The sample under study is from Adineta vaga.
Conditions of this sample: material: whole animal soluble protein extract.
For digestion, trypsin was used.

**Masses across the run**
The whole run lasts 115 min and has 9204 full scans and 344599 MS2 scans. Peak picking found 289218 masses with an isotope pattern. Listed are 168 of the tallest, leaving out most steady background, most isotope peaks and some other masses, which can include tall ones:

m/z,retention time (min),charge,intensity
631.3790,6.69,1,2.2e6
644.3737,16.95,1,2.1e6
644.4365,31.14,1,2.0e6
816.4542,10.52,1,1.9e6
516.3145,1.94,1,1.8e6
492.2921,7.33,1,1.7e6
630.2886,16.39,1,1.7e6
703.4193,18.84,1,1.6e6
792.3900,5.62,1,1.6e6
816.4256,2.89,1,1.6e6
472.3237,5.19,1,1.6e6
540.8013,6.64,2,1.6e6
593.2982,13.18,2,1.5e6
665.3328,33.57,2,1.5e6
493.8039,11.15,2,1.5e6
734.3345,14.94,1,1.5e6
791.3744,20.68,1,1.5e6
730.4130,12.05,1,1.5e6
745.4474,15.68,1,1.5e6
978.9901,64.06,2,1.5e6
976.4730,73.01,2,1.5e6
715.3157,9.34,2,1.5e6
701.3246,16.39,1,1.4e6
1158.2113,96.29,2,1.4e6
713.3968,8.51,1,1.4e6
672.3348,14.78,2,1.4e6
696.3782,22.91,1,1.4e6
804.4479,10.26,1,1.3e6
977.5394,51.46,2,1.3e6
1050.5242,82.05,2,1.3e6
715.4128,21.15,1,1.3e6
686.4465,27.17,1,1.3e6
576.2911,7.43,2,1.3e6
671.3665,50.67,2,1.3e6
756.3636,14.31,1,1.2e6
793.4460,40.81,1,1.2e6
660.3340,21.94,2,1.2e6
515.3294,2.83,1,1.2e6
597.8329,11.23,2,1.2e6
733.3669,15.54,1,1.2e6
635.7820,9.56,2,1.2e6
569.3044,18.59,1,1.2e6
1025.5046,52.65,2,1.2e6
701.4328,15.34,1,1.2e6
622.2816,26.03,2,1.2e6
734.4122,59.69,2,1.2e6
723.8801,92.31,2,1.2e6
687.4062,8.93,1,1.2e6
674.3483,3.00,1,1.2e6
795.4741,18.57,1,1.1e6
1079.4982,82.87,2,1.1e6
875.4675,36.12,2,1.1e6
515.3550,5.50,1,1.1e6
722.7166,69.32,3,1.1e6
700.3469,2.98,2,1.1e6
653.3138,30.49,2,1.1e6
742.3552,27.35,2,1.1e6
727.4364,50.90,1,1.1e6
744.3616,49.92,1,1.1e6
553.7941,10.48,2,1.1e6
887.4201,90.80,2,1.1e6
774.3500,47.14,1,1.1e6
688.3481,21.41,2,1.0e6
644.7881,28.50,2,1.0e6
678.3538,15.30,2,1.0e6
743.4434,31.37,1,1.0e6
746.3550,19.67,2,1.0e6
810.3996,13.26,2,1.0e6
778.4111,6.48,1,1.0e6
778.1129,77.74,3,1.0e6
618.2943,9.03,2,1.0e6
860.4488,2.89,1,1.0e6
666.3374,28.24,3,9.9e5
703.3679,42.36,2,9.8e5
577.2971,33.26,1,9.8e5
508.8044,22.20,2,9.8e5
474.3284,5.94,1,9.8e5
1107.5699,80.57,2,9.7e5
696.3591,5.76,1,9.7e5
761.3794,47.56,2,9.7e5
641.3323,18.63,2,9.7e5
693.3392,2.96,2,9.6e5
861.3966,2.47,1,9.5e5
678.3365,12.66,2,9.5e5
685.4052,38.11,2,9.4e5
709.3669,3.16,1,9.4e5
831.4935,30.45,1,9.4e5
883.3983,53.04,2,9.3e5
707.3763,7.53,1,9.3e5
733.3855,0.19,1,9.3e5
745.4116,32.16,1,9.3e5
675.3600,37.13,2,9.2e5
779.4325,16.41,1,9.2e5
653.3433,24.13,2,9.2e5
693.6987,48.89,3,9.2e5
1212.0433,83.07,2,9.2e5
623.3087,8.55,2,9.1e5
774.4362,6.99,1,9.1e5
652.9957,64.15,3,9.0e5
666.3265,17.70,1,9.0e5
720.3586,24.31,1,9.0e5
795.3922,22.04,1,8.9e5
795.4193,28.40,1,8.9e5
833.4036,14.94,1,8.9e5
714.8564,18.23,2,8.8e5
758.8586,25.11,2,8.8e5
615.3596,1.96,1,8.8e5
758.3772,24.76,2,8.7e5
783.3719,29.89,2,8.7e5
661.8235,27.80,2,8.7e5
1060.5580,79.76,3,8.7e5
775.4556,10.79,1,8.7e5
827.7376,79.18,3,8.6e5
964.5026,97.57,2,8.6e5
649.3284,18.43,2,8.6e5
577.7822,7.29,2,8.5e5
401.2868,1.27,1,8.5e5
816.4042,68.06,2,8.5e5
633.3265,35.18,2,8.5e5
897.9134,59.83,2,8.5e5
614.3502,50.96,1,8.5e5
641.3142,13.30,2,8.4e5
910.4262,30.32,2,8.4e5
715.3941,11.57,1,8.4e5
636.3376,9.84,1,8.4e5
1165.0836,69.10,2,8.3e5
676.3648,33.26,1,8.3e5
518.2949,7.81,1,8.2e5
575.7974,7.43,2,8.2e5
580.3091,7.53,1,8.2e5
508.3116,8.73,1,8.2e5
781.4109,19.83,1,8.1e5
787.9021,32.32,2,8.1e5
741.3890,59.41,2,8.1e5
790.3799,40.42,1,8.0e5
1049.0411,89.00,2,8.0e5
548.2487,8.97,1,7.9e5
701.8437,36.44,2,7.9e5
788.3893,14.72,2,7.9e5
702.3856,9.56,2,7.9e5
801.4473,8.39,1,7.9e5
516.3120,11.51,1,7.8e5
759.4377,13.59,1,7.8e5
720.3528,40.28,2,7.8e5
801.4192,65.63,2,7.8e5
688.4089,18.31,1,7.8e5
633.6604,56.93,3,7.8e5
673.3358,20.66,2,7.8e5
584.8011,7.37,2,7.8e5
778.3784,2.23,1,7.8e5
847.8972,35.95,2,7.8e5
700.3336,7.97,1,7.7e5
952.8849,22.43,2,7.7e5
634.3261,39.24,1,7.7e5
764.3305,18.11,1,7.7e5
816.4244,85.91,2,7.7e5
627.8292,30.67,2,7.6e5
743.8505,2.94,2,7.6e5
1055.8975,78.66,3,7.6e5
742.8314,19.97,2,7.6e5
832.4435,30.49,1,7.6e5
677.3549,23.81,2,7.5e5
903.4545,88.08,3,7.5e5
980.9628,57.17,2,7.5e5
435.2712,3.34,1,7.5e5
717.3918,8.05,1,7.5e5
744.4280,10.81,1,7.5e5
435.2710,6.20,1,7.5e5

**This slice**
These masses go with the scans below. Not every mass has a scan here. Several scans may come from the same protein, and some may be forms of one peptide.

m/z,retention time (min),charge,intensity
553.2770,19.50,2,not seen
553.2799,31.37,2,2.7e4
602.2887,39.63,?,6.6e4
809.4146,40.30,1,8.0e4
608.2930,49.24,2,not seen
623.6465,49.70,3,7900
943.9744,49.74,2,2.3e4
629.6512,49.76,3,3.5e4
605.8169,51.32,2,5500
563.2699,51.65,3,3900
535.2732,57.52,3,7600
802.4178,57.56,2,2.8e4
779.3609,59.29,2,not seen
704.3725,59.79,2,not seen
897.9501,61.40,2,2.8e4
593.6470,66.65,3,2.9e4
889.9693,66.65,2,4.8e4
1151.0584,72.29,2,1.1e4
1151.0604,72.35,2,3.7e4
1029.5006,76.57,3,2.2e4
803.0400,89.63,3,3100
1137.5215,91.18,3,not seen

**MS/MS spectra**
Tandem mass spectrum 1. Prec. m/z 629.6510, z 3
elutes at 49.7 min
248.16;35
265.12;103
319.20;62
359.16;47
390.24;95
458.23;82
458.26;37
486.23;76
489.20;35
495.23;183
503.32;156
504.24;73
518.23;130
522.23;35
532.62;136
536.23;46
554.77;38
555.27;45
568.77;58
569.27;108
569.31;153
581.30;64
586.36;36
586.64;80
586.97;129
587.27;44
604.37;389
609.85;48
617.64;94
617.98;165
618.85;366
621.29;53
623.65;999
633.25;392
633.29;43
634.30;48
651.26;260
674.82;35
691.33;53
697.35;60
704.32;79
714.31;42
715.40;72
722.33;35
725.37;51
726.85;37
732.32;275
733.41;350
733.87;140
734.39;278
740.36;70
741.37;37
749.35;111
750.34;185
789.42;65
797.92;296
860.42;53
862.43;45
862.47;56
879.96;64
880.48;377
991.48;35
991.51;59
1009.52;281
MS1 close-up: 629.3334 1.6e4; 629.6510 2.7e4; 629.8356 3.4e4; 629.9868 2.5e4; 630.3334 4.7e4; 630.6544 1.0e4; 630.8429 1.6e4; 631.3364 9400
Explained peaks: 248.16 y2 +TK, 319.20 y3 +A, 390.24 y4 +A, 503.32 y5 +L, 604.37 y6 +T, 733.41 y7 +E, 880.48 y8 +F, 1009.52 y9 +E, 569.31 y10++ +K, 618.85 y11++ +V, 733.87 y13++ +DD, 797.92 y14++ +K, 586.64 y15+++ +Y, 536.23 b4, 651.26 b5 +D, 750.34 b6 +V, 504.24 b8++ +KE, 749.35 b12++, 586.36 y6-H2O, 715.40 y7-H2O, 862.47 y8-H2O, 991.51 y9-H2O, 609.85 y11-H2O++, 725.37 y13-NH3++, 789.42 y14-NH3++, 518.23 b4-H2O, 633.25 b5-H2O, 732.32 b6-H2O, 860.42 b7-H2O, 495.23 b8-H2O++, 568.77 b9-H2O++, 633.29 b10-H2O++, 740.36 b12-H2O++, 265.12 a2, 722.33 a6, 623.65 p-H2O+++, 359.16 int. KDD, 458.23 int. KDDV, 586.97 y15+++ M+1
Top candidate: EYKDDVKEFETLAATK
Certainty: firm, 99%
Protein: Mitochondrial proton/calcium exchanger protein (IZO911_LOCUS29262, A0A818QHU6, Adineta steineri)

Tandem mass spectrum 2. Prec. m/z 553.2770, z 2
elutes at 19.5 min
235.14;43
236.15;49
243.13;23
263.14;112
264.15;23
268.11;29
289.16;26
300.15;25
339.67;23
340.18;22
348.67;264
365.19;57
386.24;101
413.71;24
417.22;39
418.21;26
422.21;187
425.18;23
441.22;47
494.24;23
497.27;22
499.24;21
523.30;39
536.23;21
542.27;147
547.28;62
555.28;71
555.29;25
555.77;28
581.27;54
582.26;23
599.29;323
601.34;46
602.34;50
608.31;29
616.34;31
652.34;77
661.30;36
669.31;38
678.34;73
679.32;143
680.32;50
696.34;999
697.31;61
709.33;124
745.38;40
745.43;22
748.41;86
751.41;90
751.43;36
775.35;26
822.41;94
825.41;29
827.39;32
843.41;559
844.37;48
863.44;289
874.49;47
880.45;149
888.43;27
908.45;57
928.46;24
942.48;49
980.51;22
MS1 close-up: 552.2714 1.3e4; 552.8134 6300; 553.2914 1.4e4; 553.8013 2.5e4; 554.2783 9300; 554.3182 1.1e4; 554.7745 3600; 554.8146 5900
Explained peaks: 441.22 y3 +HER, 542.27 y4 +T, 599.29 y5 +G, 300.15 y5++, 696.34 y6 +P, 348.67 y6++, 843.41 y7 +F, 422.21 y7++, 942.48 y8 +V, 263.14 b2 +YV, 582.26 y5-NH3, 679.32 y6-NH3, 235.14 a2, 425.18 int. GTHE
Top candidate: YVFPGTHER
Certainty: firm, 99%
Protein: EGF-like domain-containing protein (OKA104_LOCUS31294, A0A814I7C0, Adineta steineri)
Further peaks fit a co-eluting peptide: LLEVEHPAAK/2 at m/z 553.82, with 386.24 y4, 523.30 y5, 652.34 y6, 751.41 y7, 880.45 y8

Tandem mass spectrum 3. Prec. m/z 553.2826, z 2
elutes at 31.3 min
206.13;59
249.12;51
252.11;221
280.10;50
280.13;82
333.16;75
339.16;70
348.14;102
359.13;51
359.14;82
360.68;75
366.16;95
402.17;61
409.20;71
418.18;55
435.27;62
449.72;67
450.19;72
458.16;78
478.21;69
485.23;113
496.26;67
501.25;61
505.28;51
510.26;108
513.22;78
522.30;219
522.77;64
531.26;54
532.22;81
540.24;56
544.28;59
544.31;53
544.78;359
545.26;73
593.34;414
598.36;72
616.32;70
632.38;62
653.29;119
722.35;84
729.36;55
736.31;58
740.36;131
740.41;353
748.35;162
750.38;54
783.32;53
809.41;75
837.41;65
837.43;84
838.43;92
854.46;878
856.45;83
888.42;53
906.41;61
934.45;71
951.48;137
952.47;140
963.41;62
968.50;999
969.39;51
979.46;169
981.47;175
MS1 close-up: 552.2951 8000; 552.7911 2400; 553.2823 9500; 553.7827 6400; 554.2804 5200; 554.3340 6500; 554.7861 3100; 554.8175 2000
Explained peaks: 435.27 y3 +FIR, 522.30 y4 +S, 593.34 y5 +A, 740.41 y6 +F, 854.46 y7 +N, 968.50 y8 +N, 252.11 b2 +HN, 366.16 b3 +N, 513.22 b4 +F, 505.28 y4-NH3, 837.43 y7-NH3, 951.48 y8-NH3, 348.14 b3-H2O, 653.29 b6-H2O, 485.23 a4, 544.28 p-H2O++, 544.78 p-NH3++, 333.16 int. NFA
Top candidate: HNNFASFIR
Certainty: firm, 99%
Protein: HSF-type DNA-binding domain-containing protein (XAT740_LOCUS28137, A0A815CRS3, Adineta ricciae)

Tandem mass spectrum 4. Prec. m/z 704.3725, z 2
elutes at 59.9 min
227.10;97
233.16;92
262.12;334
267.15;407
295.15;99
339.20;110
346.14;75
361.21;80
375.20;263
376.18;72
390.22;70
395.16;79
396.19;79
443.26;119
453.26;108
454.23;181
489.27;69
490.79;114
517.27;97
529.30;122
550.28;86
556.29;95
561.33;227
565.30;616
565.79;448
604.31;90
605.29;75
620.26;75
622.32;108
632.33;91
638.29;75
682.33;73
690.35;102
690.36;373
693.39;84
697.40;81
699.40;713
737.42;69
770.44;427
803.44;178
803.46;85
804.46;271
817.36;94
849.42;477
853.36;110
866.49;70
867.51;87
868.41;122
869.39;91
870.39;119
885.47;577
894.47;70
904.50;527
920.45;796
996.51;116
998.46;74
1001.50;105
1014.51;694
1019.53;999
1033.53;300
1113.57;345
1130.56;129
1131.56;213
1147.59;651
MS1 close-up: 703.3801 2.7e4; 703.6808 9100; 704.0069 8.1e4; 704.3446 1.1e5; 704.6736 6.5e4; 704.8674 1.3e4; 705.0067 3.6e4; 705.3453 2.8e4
Explained peaks: none made
Top candidate: unknown

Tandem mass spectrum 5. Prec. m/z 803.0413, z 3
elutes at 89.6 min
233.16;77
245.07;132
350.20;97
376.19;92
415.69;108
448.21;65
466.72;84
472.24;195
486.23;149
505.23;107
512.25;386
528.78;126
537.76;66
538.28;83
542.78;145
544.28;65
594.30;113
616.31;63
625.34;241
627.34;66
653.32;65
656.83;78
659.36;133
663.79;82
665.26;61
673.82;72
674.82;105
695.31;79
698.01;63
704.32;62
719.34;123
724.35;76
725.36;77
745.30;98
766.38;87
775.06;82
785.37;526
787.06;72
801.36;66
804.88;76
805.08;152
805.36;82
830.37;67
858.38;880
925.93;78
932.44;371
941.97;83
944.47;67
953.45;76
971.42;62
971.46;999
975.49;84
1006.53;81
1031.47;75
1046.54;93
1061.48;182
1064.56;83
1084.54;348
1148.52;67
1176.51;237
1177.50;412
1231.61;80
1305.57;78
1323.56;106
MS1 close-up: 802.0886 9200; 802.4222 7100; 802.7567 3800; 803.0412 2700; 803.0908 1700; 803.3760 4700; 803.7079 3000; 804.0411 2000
Explained peaks: 512.25 y4, 625.34 y5 +I, 785.37 y6 +C(+57.02), 932.44 y7 +F, 466.72 y7++, 1061.48 y8 +E, 1176.51 y9 +D, 1323.56 y10 +F, 695.31 b7, 858.38 b8 +Y, 971.46 b9 +I, 486.23 b9++, 1084.54 b10 +L, 542.78 b10++, 1231.61 b11 +F, 616.31 b11++, 673.82 b12++ +D, 1305.57 y10-H2O, 766.38 y12-H2O++, 953.45 b9-H2O, 830.37 a8, 245.07 int. DE
Top candidate: IDTNHGGYILFDEFC(+57.02)IYMAK
Certainty: firm, 99%
Protein: EF-hand domain-containing protein (EDS130_LOCUS36388, A0A815BH57, Adineta ricciae)

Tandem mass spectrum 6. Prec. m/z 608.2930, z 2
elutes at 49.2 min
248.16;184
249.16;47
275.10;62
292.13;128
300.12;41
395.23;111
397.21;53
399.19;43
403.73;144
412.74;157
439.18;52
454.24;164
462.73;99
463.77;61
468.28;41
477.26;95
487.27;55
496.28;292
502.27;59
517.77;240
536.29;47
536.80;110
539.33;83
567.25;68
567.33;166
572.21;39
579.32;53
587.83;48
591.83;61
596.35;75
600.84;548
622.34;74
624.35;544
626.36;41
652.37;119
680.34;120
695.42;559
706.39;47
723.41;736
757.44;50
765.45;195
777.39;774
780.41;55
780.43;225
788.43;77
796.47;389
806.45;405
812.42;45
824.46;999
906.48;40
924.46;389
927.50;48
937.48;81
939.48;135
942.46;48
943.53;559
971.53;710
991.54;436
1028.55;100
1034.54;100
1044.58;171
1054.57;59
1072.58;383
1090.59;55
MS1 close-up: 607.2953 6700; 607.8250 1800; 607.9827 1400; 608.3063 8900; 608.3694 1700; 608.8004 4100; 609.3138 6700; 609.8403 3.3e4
Explained peaks: 567.25 y4, 680.34 y5 +I, 777.39 y6 +P, 924.46 y7 +F, 462.73 y7++, 292.13 b2 +YQ, 275.10 b2-NH3
Top candidate: YQFPINYDR
Certainty: fair, 75%
Protein: HSF-type DNA-binding domain-containing protein (XAT740_LOCUS28137, A0A815CRS3, Adineta ricciae), if the peptide is right

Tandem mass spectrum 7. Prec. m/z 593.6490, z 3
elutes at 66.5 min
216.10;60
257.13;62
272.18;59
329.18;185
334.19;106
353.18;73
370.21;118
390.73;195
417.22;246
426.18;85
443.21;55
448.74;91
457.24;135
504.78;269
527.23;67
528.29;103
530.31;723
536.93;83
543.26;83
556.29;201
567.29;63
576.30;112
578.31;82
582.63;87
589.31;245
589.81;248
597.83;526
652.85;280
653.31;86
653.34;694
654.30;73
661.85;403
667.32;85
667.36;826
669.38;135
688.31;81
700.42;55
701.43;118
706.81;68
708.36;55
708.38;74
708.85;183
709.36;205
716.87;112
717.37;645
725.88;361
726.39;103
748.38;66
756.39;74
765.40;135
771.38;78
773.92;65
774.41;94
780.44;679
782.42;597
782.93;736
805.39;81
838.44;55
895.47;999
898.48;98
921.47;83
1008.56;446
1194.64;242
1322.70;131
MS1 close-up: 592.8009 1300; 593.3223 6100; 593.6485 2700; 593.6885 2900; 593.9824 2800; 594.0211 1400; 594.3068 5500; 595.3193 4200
Explained peaks: 417.22 y3 +NQR, 530.31 y4 +L, 667.36 y5 +H, 334.19 y5++, 780.44 y6 +L, 390.73 y6++, 895.47 y7 +D, 1008.56 y8 +L, 504.78 y8++, 1194.64 y9 +W, 597.83 y9++, 1322.70 y10 +Q, 661.85 y10++, 725.88 y11++ +Q, 782.42 y12++ +L, 216.10 b2 +SQ, 329.18 b3 +L, 457.24 b4 +Q, 771.38 b6 +QW, 589.31 y9-NH3++, 652.85 y10-H2O++, 653.34 y10-NH3++, 716.87 y11-H2O++, 717.37 y11-NH3++, 567.29 b5-H2O, 370.21 int. QLQ, 556.29 int. LQQW, 589.81 y9-NH3++ M+1, 782.93 y12++ M+1
Top candidate: SQLQQWLDLHLNQR
Certainty: firm, 99%
Protein: Mitochondrial proton/calcium exchanger protein (IZO911_LOCUS29262, A0A818QHU6, Adineta steineri)

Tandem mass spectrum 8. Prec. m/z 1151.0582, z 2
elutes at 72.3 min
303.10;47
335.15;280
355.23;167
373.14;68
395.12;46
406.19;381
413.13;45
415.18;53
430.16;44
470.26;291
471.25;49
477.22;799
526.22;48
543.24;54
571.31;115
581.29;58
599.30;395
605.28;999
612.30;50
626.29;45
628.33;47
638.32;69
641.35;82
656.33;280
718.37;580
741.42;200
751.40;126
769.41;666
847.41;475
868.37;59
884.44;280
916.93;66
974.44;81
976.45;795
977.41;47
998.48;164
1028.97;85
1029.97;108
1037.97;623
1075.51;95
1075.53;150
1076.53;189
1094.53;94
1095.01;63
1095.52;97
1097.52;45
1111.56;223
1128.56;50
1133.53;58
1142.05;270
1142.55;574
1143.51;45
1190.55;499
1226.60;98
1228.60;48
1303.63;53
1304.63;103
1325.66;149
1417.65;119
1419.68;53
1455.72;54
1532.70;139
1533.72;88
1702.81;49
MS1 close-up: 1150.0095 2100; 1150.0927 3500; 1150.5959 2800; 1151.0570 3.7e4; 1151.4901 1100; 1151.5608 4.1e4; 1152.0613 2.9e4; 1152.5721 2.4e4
Explained peaks: 335.15 y2 +C(+57.02)R, 406.19 y3 +A, 477.22 y4 +A, 605.28 y5 +Q, 718.37 y6 +L, 847.41 y7 +E, 1190.55 y10 +T(+27.99)VD, 1303.63 y11 +L, 1532.70 y13 +DN, 1702.81 y15 +GI, 1037.97 y18++ +QDE, 355.23 b3 +LIQ, 470.26 b4 +D, 599.30 b5 +E, 656.33 b6 +G, 769.41 b7 +I, 884.44 b8 +D, 998.48 b9 +N, 1111.56 b10 +L, 1028.97 y18-H2O++, 581.29 b5-H2O, 638.32 b6-H2O, 751.40 b7-H2O, 571.31 a5, 628.33 a6, 741.42 a7, 1142.05 p-H2O++, 1142.55 p-NH3++, 373.14 int. QDE, 415.18 int. DEGI, 430.16 int. QDEG
Top candidate: LIQDEGIDNLT(+27.99)VDELQAAC(+57.02)R
Certainty: good, 85%
Protein: Mitochondrial proton/calcium exchanger protein (IZO911_LOCUS29262, A0A818QHU6, Adineta steineri)

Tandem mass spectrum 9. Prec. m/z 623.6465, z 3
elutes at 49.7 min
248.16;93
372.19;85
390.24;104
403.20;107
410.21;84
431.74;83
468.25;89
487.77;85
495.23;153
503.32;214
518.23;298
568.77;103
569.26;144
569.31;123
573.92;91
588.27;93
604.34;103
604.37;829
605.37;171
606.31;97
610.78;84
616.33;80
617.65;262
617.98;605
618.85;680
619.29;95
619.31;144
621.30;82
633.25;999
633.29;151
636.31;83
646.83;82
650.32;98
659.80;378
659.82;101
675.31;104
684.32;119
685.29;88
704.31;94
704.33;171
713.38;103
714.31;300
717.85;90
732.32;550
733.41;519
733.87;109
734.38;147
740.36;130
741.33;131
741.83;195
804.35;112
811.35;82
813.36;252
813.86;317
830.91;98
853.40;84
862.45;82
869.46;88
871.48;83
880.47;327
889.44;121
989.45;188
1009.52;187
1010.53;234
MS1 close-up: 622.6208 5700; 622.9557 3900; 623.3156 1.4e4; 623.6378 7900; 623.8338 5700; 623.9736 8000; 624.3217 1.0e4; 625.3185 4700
Compared with scan 1, this peptide measures about 18.01 Da lighter. Recurring here: that scan's y5, y6, y7, y8, y9, y10++, y11++ and y13++. Moved by the same mass, divided by the ion's charge: scan 1's b4 to 518.23, b5 to 633.25, b6 to 732.32, b8++ to 495.23, b12++ to 740.36.
Explained peaks: 248.16 y2 +TK, 390.24 y4 +AA, 503.32 y5 +L, 604.37 y6 +T, 733.41 y7 +E, 880.47 y8 +F, 1009.52 y9 +E, 569.31 y10++ +K, 618.85 y11++ +V, 733.87 y13++ +DD, 403.20 b3 +(-18.01)-EYK, 518.23 b4 +D, 633.25 b5 +D, 732.32 b6 +V, 989.45 b8 +KE, 495.23 b8++, 568.77 b9++ +F, 633.29 b10++ +E, 740.36 b12++ +TL, 431.74 y8-H2O++, 714.31 b6-H2O, 853.40 b15-NH3++, 617.65 p-H2O+++, 617.98 p-NH3+++, 569.26 b9++ M+1, 734.38 y13++ M+1
Top candidate: (-18.01)-EYKDDVKEFETLAATK
Certainty: fair, 75%
Protein: Mitochondrial proton/calcium exchanger protein (IZO911_LOCUS29262, A0A818QHU6, Adineta steineri), if the peptide is right

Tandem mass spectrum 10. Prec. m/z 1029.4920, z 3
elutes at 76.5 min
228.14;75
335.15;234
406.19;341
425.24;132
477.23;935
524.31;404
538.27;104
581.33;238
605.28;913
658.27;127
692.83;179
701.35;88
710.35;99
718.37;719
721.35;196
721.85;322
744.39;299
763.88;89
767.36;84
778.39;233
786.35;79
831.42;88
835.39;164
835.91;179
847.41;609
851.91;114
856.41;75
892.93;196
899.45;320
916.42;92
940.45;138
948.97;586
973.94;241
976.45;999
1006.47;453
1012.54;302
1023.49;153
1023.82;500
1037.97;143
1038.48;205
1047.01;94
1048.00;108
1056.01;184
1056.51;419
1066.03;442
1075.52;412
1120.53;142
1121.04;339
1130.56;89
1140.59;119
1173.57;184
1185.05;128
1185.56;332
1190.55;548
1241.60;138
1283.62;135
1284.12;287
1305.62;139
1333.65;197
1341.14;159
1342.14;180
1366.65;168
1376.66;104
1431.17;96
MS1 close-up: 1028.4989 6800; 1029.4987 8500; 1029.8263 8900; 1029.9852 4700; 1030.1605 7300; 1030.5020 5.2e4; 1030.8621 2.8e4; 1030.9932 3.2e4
Against scan 8, the neutral mass is about 785.35 Da heavier. Recurring here: scan 8's y2, y3, y4, y5, y6, y7, y10 and y18++. Moved by the same mass: scan 8's b3 to 1140.59 (b10 here).
Explained peaks: 335.15 y2 +C(+57.02)R, 406.19 y3 +A, 477.23 y4 +A, 605.28 y5 +Q, 718.37 y6 +L, 847.41 y7 +E, 1190.55 y10 +T(+27.99)VD, 851.91 y15++, 916.42 y16++ +E, 973.94 y17++ +D, 1037.97 y18++ +Q, 228.14 b2 +NL, 658.27 b6, 786.35 b7 +K, 899.45 b8 +L, 1012.54 b9 +I, 1140.59 b10 +Q, 692.83 b12++ +DE, 721.35 b13++ +G, 835.39 b15++ +ID, 948.97 b17++ +NL, 1120.53 b20++ +T(+27.99)VD, 1185.05 b21++ +E, 1241.60 b22++ +L, 1305.62 b23++ +Q, 1341.14 b24++ +A, 1376.66 b25++ +A, 701.35 y6-NH3, 1366.65 b12-H2O, 940.45 b17-NH3++, 1023.49 p-H2O+++, 1023.82 p-NH3+++, 1038.48 y18++ M+1, 1185.56 b21++ M+1
Top candidate: NLEADDKLIQDEGIDNLT(+27.99)VDELQAAC(+57.02)R
Certainty: good, 85%
Protein: Mitochondrial proton/calcium exchanger protein (IZO911_LOCUS29262, A0A818QHU6, Adineta steineri)

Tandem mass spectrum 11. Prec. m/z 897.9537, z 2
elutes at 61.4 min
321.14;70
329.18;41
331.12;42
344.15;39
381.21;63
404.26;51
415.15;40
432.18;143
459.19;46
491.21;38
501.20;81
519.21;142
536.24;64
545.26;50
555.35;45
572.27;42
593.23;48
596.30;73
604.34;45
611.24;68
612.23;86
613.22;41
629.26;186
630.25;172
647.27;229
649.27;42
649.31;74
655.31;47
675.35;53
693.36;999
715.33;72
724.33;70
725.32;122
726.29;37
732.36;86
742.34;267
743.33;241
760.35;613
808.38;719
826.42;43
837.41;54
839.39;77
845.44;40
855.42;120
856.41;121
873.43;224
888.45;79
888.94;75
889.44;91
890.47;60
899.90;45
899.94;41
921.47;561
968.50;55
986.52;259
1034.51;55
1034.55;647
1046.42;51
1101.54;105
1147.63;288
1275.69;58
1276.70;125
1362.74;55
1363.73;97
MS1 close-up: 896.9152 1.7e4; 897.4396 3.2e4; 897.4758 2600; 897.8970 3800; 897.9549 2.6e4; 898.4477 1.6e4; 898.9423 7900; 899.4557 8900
Explained peaks: 381.21 y3 +FSK, 596.30 y5 +NT, 693.36 y6 +P, 808.38 y7 +D, 921.47 y8 +L, 1034.55 y9 +L, 1147.63 y10 +I, 1275.69 y11 +Q, 1362.74 y12 +S, 675.35 y6-H2O, 856.41 b8-H2O, 888.94 p-H2O++, 329.18 int. SQI, 889.44 p-H2O++ M+1
Top candidate: STDESQILLDPNTFSK
Certainty: good, 90%
Protein: Prolyl endopeptidase (BJG266_LOCUS3873, A0A813R4I6, Adineta steineri)

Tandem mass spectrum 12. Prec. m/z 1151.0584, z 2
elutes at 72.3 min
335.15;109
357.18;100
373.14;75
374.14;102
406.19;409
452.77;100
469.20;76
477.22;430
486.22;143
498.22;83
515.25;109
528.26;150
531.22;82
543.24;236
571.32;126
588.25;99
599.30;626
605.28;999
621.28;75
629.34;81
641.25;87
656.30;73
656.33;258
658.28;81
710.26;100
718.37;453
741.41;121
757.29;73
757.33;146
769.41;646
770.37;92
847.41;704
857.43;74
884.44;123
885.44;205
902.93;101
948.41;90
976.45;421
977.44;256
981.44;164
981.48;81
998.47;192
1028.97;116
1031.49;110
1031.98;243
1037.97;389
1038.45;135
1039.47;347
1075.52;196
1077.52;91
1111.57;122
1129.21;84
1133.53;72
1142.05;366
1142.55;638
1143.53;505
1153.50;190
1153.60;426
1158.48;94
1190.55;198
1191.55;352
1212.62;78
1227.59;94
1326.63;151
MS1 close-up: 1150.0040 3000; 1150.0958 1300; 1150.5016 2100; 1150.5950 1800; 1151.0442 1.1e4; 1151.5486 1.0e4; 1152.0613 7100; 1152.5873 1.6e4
The same precursor as scan 8 and at about the same time. Shared peaks include that scan's y2, y3, y4, y5, y6, y7, y10 and y18++.
Explained peaks: 335.15 y2 +C(+57.02)R, 406.19 y3 +A, 477.22 y4 +A, 605.28 y5 +Q, 718.37 y6 +L, 847.41 y7 +E, 1190.55 y10 +T(+27.99)VD, 1037.97 y18++, 599.30 b5, 656.33 b6 +G, 769.41 b7 +I, 884.44 b8 +D, 998.47 b9 +N, 1111.57 b10 +L, 588.25 y5-NH3, 1028.97 y18-H2O++, 981.44 b9-NH3, 741.41 a7, 1142.05 p-H2O++, 1142.55 p-NH3++, 357.18 int. IQD, 486.22 int. IQDE
Top candidate: LIQDEGIDNLT(+27.99)VDELQAAC(+57.02)R
Certainty: fair, 70%
Protein: Mitochondrial proton/calcium exchanger protein (IZO911_LOCUS29262, A0A818QHU6, Adineta steineri), if the peptide is right

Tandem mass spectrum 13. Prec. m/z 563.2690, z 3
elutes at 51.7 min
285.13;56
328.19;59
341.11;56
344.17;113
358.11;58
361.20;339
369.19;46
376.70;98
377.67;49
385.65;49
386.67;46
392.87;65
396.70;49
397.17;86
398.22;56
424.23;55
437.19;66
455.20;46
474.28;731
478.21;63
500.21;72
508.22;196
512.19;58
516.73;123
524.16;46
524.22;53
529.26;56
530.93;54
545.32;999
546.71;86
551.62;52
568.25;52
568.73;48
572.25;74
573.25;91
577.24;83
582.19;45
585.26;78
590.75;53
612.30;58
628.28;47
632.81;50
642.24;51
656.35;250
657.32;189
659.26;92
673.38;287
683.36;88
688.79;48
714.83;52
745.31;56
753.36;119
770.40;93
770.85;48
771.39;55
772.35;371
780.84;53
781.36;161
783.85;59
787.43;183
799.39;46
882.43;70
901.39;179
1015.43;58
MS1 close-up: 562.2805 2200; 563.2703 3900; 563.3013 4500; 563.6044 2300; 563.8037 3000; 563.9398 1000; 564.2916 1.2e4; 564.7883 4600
Explained peaks: 361.20 y2 +WR, 474.28 y3 +L, 545.32 y4 +A, 673.38 y5 +Q, 787.43 y6 +N, 398.22 b3 +LFH, 529.26 b4 +M, 657.32 b5 +Q, 772.35 b6 +D, 386.67 b6++, 901.39 b7 +E, 1015.43 b8 +N, 508.22 b8++, 572.25 b9++ +Q, 344.17 y2-NH3, 656.35 y5-NH3, 770.40 y6-NH3, 377.67 b6-H2O++, 285.13 int. FH, 397.17 int. HMQ, 512.19 int. HMQD
Top candidate: LFHMQDENQALWR
Certainty: firm, 99%
Protein: a variant or close relative of HSF-type DNA-binding domain-containing protein (XAT740_LOCUS28137, A0A815CRS3, Adineta ricciae)

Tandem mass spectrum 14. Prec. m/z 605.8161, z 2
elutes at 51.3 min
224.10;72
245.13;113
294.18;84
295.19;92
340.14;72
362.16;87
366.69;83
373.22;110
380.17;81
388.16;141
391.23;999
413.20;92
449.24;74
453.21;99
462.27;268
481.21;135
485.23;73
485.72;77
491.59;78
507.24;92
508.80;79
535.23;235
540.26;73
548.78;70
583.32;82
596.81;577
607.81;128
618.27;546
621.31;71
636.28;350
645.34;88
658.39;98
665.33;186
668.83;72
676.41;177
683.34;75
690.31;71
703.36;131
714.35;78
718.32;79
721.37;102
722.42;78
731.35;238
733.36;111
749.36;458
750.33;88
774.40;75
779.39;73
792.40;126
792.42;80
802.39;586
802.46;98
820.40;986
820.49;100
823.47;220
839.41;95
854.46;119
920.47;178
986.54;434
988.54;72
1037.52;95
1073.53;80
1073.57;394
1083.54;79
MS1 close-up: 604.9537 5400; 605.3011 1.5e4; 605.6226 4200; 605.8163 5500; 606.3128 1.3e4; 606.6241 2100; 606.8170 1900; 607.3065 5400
Explained peaks: 294.18 y2 +FK, 391.23 y3 +P, 462.27 y4 +A, 749.36 b6, 820.40 b7 +A, 373.22 y3-H2O, 731.35 b6-H2O, 802.39 b7-H2O, 792.40 a7, 596.81 p-H2O++
Top candidate: DRFSKDAPFK
Certainty: fair, 65%
Protein: AAA+ ATPase domain-containing protein (IZO911_LOCUS33490, A0A815D9G4, Adineta steineri), if the peptide is right

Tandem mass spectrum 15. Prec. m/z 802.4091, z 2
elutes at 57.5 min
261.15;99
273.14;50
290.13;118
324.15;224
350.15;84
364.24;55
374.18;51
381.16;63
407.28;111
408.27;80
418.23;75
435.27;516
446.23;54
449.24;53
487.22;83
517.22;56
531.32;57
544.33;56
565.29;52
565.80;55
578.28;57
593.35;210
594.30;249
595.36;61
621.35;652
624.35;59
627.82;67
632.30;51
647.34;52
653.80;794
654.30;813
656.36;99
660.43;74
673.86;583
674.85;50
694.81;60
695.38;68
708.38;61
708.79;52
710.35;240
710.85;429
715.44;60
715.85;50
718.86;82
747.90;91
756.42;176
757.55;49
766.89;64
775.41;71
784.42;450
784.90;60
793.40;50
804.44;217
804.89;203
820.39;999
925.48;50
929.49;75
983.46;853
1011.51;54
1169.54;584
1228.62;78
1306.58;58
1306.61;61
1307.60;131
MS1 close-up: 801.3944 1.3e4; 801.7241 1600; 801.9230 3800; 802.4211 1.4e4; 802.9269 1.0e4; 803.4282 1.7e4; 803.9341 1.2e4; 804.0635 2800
Explained peaks: 594.30 y5, 820.39 y7 +PE, 983.46 y8 +Y, 1169.54 y9 +W, 1306.61 y10 +H, 653.80 y10++, 710.35 y11++ +I, 766.89 y12++ +I, 435.27 b4, 621.35 b5 +W, 784.42 b6 +Y, 407.28 a4, 593.35 a5, 756.42 a6, 793.40 p-H2O++, 324.15 int. HW, 350.15 int. WY, 364.24 int. IIH, 374.18 int. PEF, 654.30 y10++ M+1
Top candidate: AIIHWYPEFGTNR
Certainty: firm, 99%
Protein: EF-hand domain-containing protein (EDS130_LOCUS36388, A0A815BH57, Adineta ricciae)

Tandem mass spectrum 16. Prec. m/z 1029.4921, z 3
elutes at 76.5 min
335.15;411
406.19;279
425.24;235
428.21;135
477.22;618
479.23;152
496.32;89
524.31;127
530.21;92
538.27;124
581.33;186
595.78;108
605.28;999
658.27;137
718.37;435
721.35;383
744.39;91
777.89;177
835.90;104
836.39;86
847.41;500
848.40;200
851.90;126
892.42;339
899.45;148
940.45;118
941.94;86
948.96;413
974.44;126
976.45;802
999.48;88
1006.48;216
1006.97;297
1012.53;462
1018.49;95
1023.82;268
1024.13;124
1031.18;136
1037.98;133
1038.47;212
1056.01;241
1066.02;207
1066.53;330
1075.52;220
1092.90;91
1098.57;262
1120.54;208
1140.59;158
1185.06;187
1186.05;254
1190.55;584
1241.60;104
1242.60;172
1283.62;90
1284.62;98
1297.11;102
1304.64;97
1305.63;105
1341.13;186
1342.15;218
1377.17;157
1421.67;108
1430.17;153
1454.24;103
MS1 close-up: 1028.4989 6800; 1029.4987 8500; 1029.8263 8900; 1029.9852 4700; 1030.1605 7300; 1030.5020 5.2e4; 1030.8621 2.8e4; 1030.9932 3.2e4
Same precursor as scan 10 and at about the same time. The peaks in common include that scan's y3, y4, y5, y6, y7, y10, y15++ and y18++.
Explained peaks: 335.15 y2 +C(+57.02)R, 406.19 y3 +A, 477.22 y4 +A, 605.28 y5 +Q, 718.37 y6 +L, 847.41 y7 +E, 1190.55 y10 +T(+27.99)VD, 595.78 y10++, 851.90 y15++, 1037.98 y18++ +QDE, 1430.17 y25++, 428.21 b4, 658.27 b6 +DD, 899.45 b8 +KL, 1012.53 b9 +I, 1140.59 b10 +Q, 721.35 b13++ +DEG, 777.89 b14++ +I, 892.42 b16++ +DN, 948.96 b17++ +L, 1120.54 b20++ +T(+27.99)VD, 1185.06 b21++ +E, 1241.60 b22++ +L, 1305.63 b23++ +Q, 1341.13 b24++ +A, 1421.67 y25-NH3++, 940.45 b17-NH3++, 1297.11 b23-NH3++, 1023.82 p-NH3+++
Top candidate: NLEADDKLIQDEGIDNLT(+27.99)VDELQAAC(+57.02)R
Certainty: fair, 75%
Protein: Mitochondrial proton/calcium exchanger protein (IZO911_LOCUS29262, A0A818QHU6, Adineta steineri), if the peptide is right

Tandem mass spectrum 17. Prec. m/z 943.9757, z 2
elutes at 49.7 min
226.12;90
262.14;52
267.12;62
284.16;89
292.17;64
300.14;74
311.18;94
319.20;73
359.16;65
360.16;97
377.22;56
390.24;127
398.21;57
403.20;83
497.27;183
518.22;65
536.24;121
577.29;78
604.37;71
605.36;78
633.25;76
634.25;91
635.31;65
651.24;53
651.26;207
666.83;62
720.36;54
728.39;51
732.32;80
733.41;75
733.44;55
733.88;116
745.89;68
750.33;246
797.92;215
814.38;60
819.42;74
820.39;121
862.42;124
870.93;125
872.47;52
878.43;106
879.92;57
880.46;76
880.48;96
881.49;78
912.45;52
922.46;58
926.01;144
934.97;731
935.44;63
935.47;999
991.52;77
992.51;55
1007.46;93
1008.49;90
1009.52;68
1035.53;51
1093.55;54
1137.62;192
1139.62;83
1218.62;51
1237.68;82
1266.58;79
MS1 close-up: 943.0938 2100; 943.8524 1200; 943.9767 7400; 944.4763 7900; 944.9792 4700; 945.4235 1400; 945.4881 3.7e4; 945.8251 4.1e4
The same neutral mass as scan 1, at another charge and at about the same time. Recurring here: scan 1's y3, y4, y6, y7, y8, y9, y13++ and y14++.
Explained peaks: 319.20 y3 +ATK, 390.24 y4 +A, 604.37 y6 +TL, 733.41 y7 +E, 880.48 y8 +F, 1009.52 y9 +E, 1137.62 y10 +K, 733.88 y13++ +DDV, 797.92 y14++ +K, 536.24 b4, 651.26 b5 +D, 750.33 b6 +V, 878.43 b7 +K, 1007.46 b8 +E, 820.39 b14++, 870.93 b15++ +T, 991.52 y9-H2O, 992.51 y9-NH3, 403.20 b3-H2O, 518.22 b4-H2O, 633.25 b5-H2O, 732.32 b6-H2O, 862.42 b15-NH3++, 934.97 p-H2O++, 935.47 p-NH3++, 292.17 int. YK
Top candidate: EYKDDVKEFETLAATK
Certainty: firm, 99%
Protein: Mitochondrial proton/calcium exchanger protein (IZO911_LOCUS29262, A0A818QHU6, Adineta steineri)

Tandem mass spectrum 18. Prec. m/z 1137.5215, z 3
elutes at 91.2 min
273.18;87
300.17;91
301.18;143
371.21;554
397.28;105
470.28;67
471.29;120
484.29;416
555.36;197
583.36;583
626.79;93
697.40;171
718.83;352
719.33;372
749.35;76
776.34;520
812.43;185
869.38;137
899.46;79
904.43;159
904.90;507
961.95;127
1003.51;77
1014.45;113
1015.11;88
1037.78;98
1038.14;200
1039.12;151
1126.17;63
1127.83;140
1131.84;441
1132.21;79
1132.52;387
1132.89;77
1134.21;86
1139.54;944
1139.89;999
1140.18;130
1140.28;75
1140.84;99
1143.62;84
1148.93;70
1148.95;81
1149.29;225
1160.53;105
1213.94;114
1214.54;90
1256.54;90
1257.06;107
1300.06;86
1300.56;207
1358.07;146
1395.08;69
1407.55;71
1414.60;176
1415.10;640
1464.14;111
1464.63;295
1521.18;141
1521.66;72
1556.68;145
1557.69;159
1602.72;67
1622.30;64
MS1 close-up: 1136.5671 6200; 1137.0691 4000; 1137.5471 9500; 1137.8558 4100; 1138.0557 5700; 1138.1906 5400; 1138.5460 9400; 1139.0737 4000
Explained peaks: 904.43 y7, 626.79 y11++, 718.83 y13++ +PS, 776.34 y14++ +D, 869.38 y15++ +W, 904.90 y16++ +A, 1132.52 y20++, 1300.06 y23++ +PSC(+47.98), 1414.60 y25++ +ND, 1464.14 y26++ +V, 300.17 b2 +LW, 371.21 b3 +A, 484.29 b4 +L, 583.36 b5 +V, 697.40 b6 +N, 812.43 b7 +D, 555.36 a5, 1131.84 p-NH3+++, 470.28 int. WALV, 719.33 y13++ M+1, 1300.56 y23++ M+1, 1464.63 y26++ M+1
Top candidate: LWALVNDPSC(+47.98)NDLIAWDPSGGSFHVYDQSR
Certainty: speculative, 35%
Protein: HSF-type DNA-binding domain-containing protein (XAT740_LOCUS28137, A0A815CRS3, Adineta ricciae), if the peptide is right

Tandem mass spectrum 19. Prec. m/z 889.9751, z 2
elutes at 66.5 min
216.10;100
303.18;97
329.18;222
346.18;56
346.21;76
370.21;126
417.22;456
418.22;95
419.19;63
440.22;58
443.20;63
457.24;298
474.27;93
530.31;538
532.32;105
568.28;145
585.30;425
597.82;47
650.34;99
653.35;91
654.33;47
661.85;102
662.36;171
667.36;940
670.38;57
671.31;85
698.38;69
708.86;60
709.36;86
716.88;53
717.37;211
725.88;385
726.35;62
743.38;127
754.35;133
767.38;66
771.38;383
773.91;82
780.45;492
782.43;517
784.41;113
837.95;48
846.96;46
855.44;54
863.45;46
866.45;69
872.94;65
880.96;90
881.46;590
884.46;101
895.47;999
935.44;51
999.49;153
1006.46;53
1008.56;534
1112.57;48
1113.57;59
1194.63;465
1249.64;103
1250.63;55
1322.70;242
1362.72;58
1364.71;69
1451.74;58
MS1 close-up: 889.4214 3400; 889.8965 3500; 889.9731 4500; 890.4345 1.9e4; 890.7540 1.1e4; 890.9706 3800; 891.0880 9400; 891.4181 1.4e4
Same neutral mass as scan 7, in a different charge state and at about the same time. The peaks in common include scan 7's y7, y8, y9, y9++, y10, y10++, y11++ and y12++.
Explained peaks: 303.18 y2 +QR, 417.22 y3 +N, 530.31 y4 +L, 667.36 y5 +H, 780.45 y6 +L, 895.47 y7 +D, 1008.56 y8 +L, 1194.63 y9 +W, 597.82 y9++, 1322.70 y10 +Q, 661.85 y10++, 725.88 y11++ +Q, 782.43 y12++ +L, 216.10 b2 +SQ, 329.18 b3 +L, 457.24 b4 +Q, 585.30 b5 +Q, 771.38 b6 +W, 884.46 b7 +L, 999.49 b8 +D, 1112.57 b9 +L, 1249.64 b10 +H, 1362.72 b11 +L, 650.34 y5-NH3, 716.88 y11-H2O++, 717.37 y11-NH3++, 773.91 y12-NH3++, 837.95 y13-NH3++, 440.22 b4-NH3, 568.28 b5-NH3, 754.35 b6-NH3, 866.45 b7-H2O, 743.38 a6, 880.96 p-H2O++, 881.46 p-NH3++, 370.21 int. QLQ, 443.20 int. QQW
Top candidate: SQLQQWLDLHLNQR
Certainty: firm, 99%
Protein: Mitochondrial proton/calcium exchanger protein (IZO911_LOCUS29262, A0A818QHU6, Adineta steineri)

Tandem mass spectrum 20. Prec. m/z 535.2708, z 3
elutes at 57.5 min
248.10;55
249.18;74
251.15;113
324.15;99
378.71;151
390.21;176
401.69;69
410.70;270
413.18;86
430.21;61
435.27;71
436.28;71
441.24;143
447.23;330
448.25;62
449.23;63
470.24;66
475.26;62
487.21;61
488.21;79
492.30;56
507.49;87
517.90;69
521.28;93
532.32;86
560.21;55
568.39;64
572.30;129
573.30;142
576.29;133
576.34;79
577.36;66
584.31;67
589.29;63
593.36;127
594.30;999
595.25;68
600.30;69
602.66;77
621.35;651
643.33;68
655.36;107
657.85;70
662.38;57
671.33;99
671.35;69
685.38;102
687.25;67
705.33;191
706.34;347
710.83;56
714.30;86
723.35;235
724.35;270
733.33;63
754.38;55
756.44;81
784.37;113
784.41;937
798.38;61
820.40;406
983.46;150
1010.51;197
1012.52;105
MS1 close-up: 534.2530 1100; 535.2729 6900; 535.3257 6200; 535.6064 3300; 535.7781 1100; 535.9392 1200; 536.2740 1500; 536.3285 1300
The same neutral mass as scan 15, at another charge and at about the same time. The peaks in common include scan 15's b4, b5, b6, y5, y7 and y8.
Explained peaks: 390.21 y3 +TNR, 447.23 y4 +G, 594.30 y5 +F, 723.35 y6 +E, 820.40 y7 +P, 410.70 y7++, 983.46 y8 +Y, 435.27 b4, 621.35 b5 +W, 784.41 b6 +Y, 441.24 b7++ +P, 1010.51 b8 +E, 430.21 y4-NH3, 576.29 y5-H2O, 705.33 y6-H2O, 401.69 y7-H2O++, 706.34 b12-H2O++, 593.36 a5, 251.15 int. IH, 324.15 int. HW, 600.30 int. IHWY
Top candidate: AIIHWYPEFGTNR
Certainty: firm, 99%
Protein: EF-hand domain-containing protein (EDS130_LOCUS36388, A0A815BH57, Adineta ricciae)

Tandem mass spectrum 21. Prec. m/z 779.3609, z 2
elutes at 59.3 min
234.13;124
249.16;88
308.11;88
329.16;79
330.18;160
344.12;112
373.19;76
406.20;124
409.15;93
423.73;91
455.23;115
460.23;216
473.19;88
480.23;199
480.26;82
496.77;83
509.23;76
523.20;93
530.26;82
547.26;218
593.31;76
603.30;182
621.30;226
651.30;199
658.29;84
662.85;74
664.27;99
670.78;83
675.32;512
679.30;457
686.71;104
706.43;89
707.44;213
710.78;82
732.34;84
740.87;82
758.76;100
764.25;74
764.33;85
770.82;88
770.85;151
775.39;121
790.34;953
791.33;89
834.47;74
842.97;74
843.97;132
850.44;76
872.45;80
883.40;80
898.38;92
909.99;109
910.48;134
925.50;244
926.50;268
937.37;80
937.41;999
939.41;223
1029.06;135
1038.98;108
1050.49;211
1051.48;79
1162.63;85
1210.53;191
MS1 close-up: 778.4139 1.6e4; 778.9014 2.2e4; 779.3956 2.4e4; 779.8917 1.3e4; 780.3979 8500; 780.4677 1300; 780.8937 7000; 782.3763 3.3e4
Explained peaks: none made
Top candidate: no reliable match

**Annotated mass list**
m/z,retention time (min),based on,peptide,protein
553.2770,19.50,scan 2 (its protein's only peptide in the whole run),YVFPGTHER,EGF-like domain-containing protein (A0A814I7C0) (rests on one peptide)
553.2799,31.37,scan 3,HNNFASFIR,HSF-type DNA-binding domain-containing protein (A0A815CRS3)
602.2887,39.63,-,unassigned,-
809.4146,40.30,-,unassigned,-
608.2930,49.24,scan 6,YQFPINYDR (uncertain),"HSF-type DNA-binding domain-containing protein (A0A815CRS3), if the peptide is right"
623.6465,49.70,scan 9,(-18.01)-EYKDDVKEFETLAATK (uncertain),"Mitochondrial proton/calcium exchanger protein (A0A818QHU6), if the peptide is right"
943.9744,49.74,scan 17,EYKDDVKEFETLAATK,Mitochondrial proton/calcium exchanger protein (A0A818QHU6)
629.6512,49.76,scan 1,EYKDDVKEFETLAATK,Mitochondrial proton/calcium exchanger protein (A0A818QHU6)
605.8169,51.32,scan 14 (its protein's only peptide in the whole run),DRFSKDAPFK (uncertain),"AAA+ ATPase domain-containing protein (A0A815D9G4), if the peptide is right (rests on one peptide)"
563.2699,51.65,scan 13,LFHMQDENQALWR,a variant or close relative of HSF-type DNA-binding domain-containing protein (A0A815CRS3)
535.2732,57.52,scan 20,AIIHWYPEFGTNR,EF-hand domain-containing protein (A0A815BH57)
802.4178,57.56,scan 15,AIIHWYPEFGTNR,EF-hand domain-containing protein (A0A815BH57)
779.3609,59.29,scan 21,unassigned,-
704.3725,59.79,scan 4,unassigned,-
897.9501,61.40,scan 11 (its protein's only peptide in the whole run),STDESQILLDPNTFSK,Prolyl endopeptidase (A0A813R4I6) (rests on one peptide)
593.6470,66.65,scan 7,SQLQQWLDLHLNQR,Mitochondrial proton/calcium exchanger protein (A0A818QHU6)
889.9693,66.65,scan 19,SQLQQWLDLHLNQR,Mitochondrial proton/calcium exchanger protein (A0A818QHU6)
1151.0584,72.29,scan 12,LIQDEGIDNLT(+27.99)VDELQAAC(+57.02)R (uncertain),"Mitochondrial proton/calcium exchanger protein (A0A818QHU6), if the peptide is right"
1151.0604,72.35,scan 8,LIQDEGIDNLT(+27.99)VDELQAAC(+57.02)R,Mitochondrial proton/calcium exchanger protein (A0A818QHU6)
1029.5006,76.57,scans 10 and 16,NLEADDKLIQDEGIDNLT(+27.99)VDELQAAC(+57.02)R,Mitochondrial proton/calcium exchanger protein (A0A818QHU6)
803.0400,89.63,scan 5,IDTNHGGYILFDEFC(+57.02)IYMAK,EF-hand domain-containing protein (A0A815BH57)
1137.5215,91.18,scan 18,LWALVNDPSC(+47.98)NDLIAWDPSGGSFHVYDQSR (only a guess),"HSF-type DNA-binding domain-containing protein (A0A815CRS3), if the peptide is right"

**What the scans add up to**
- Scans 1, 7, 8, 10, 17 and 19: 4 peptides of Mitochondrial proton/calcium exchanger protein (IZO911_LOCUS29262, A0A818QHU6, Adineta steineri). These scans cover residues 330-356, 372-385 and 549-564 of its 741 residues. Scans 9, 12 and 16 may belong here too.
- Scans 3 and 13: 2 peptides of HSF-type DNA-binding domain-containing protein (XAT740_LOCUS28137, A0A815CRS3, Adineta ricciae) or of its close relatives. Scans 6 and 18 may belong here too.
- Scans 5, 15 and 20: 2 peptides of EF-hand domain-containing protein (EDS130_LOCUS36388, A0A815BH57, Adineta ricciae). These scans cover residues 32-44 and 124-143 of its 147 residues.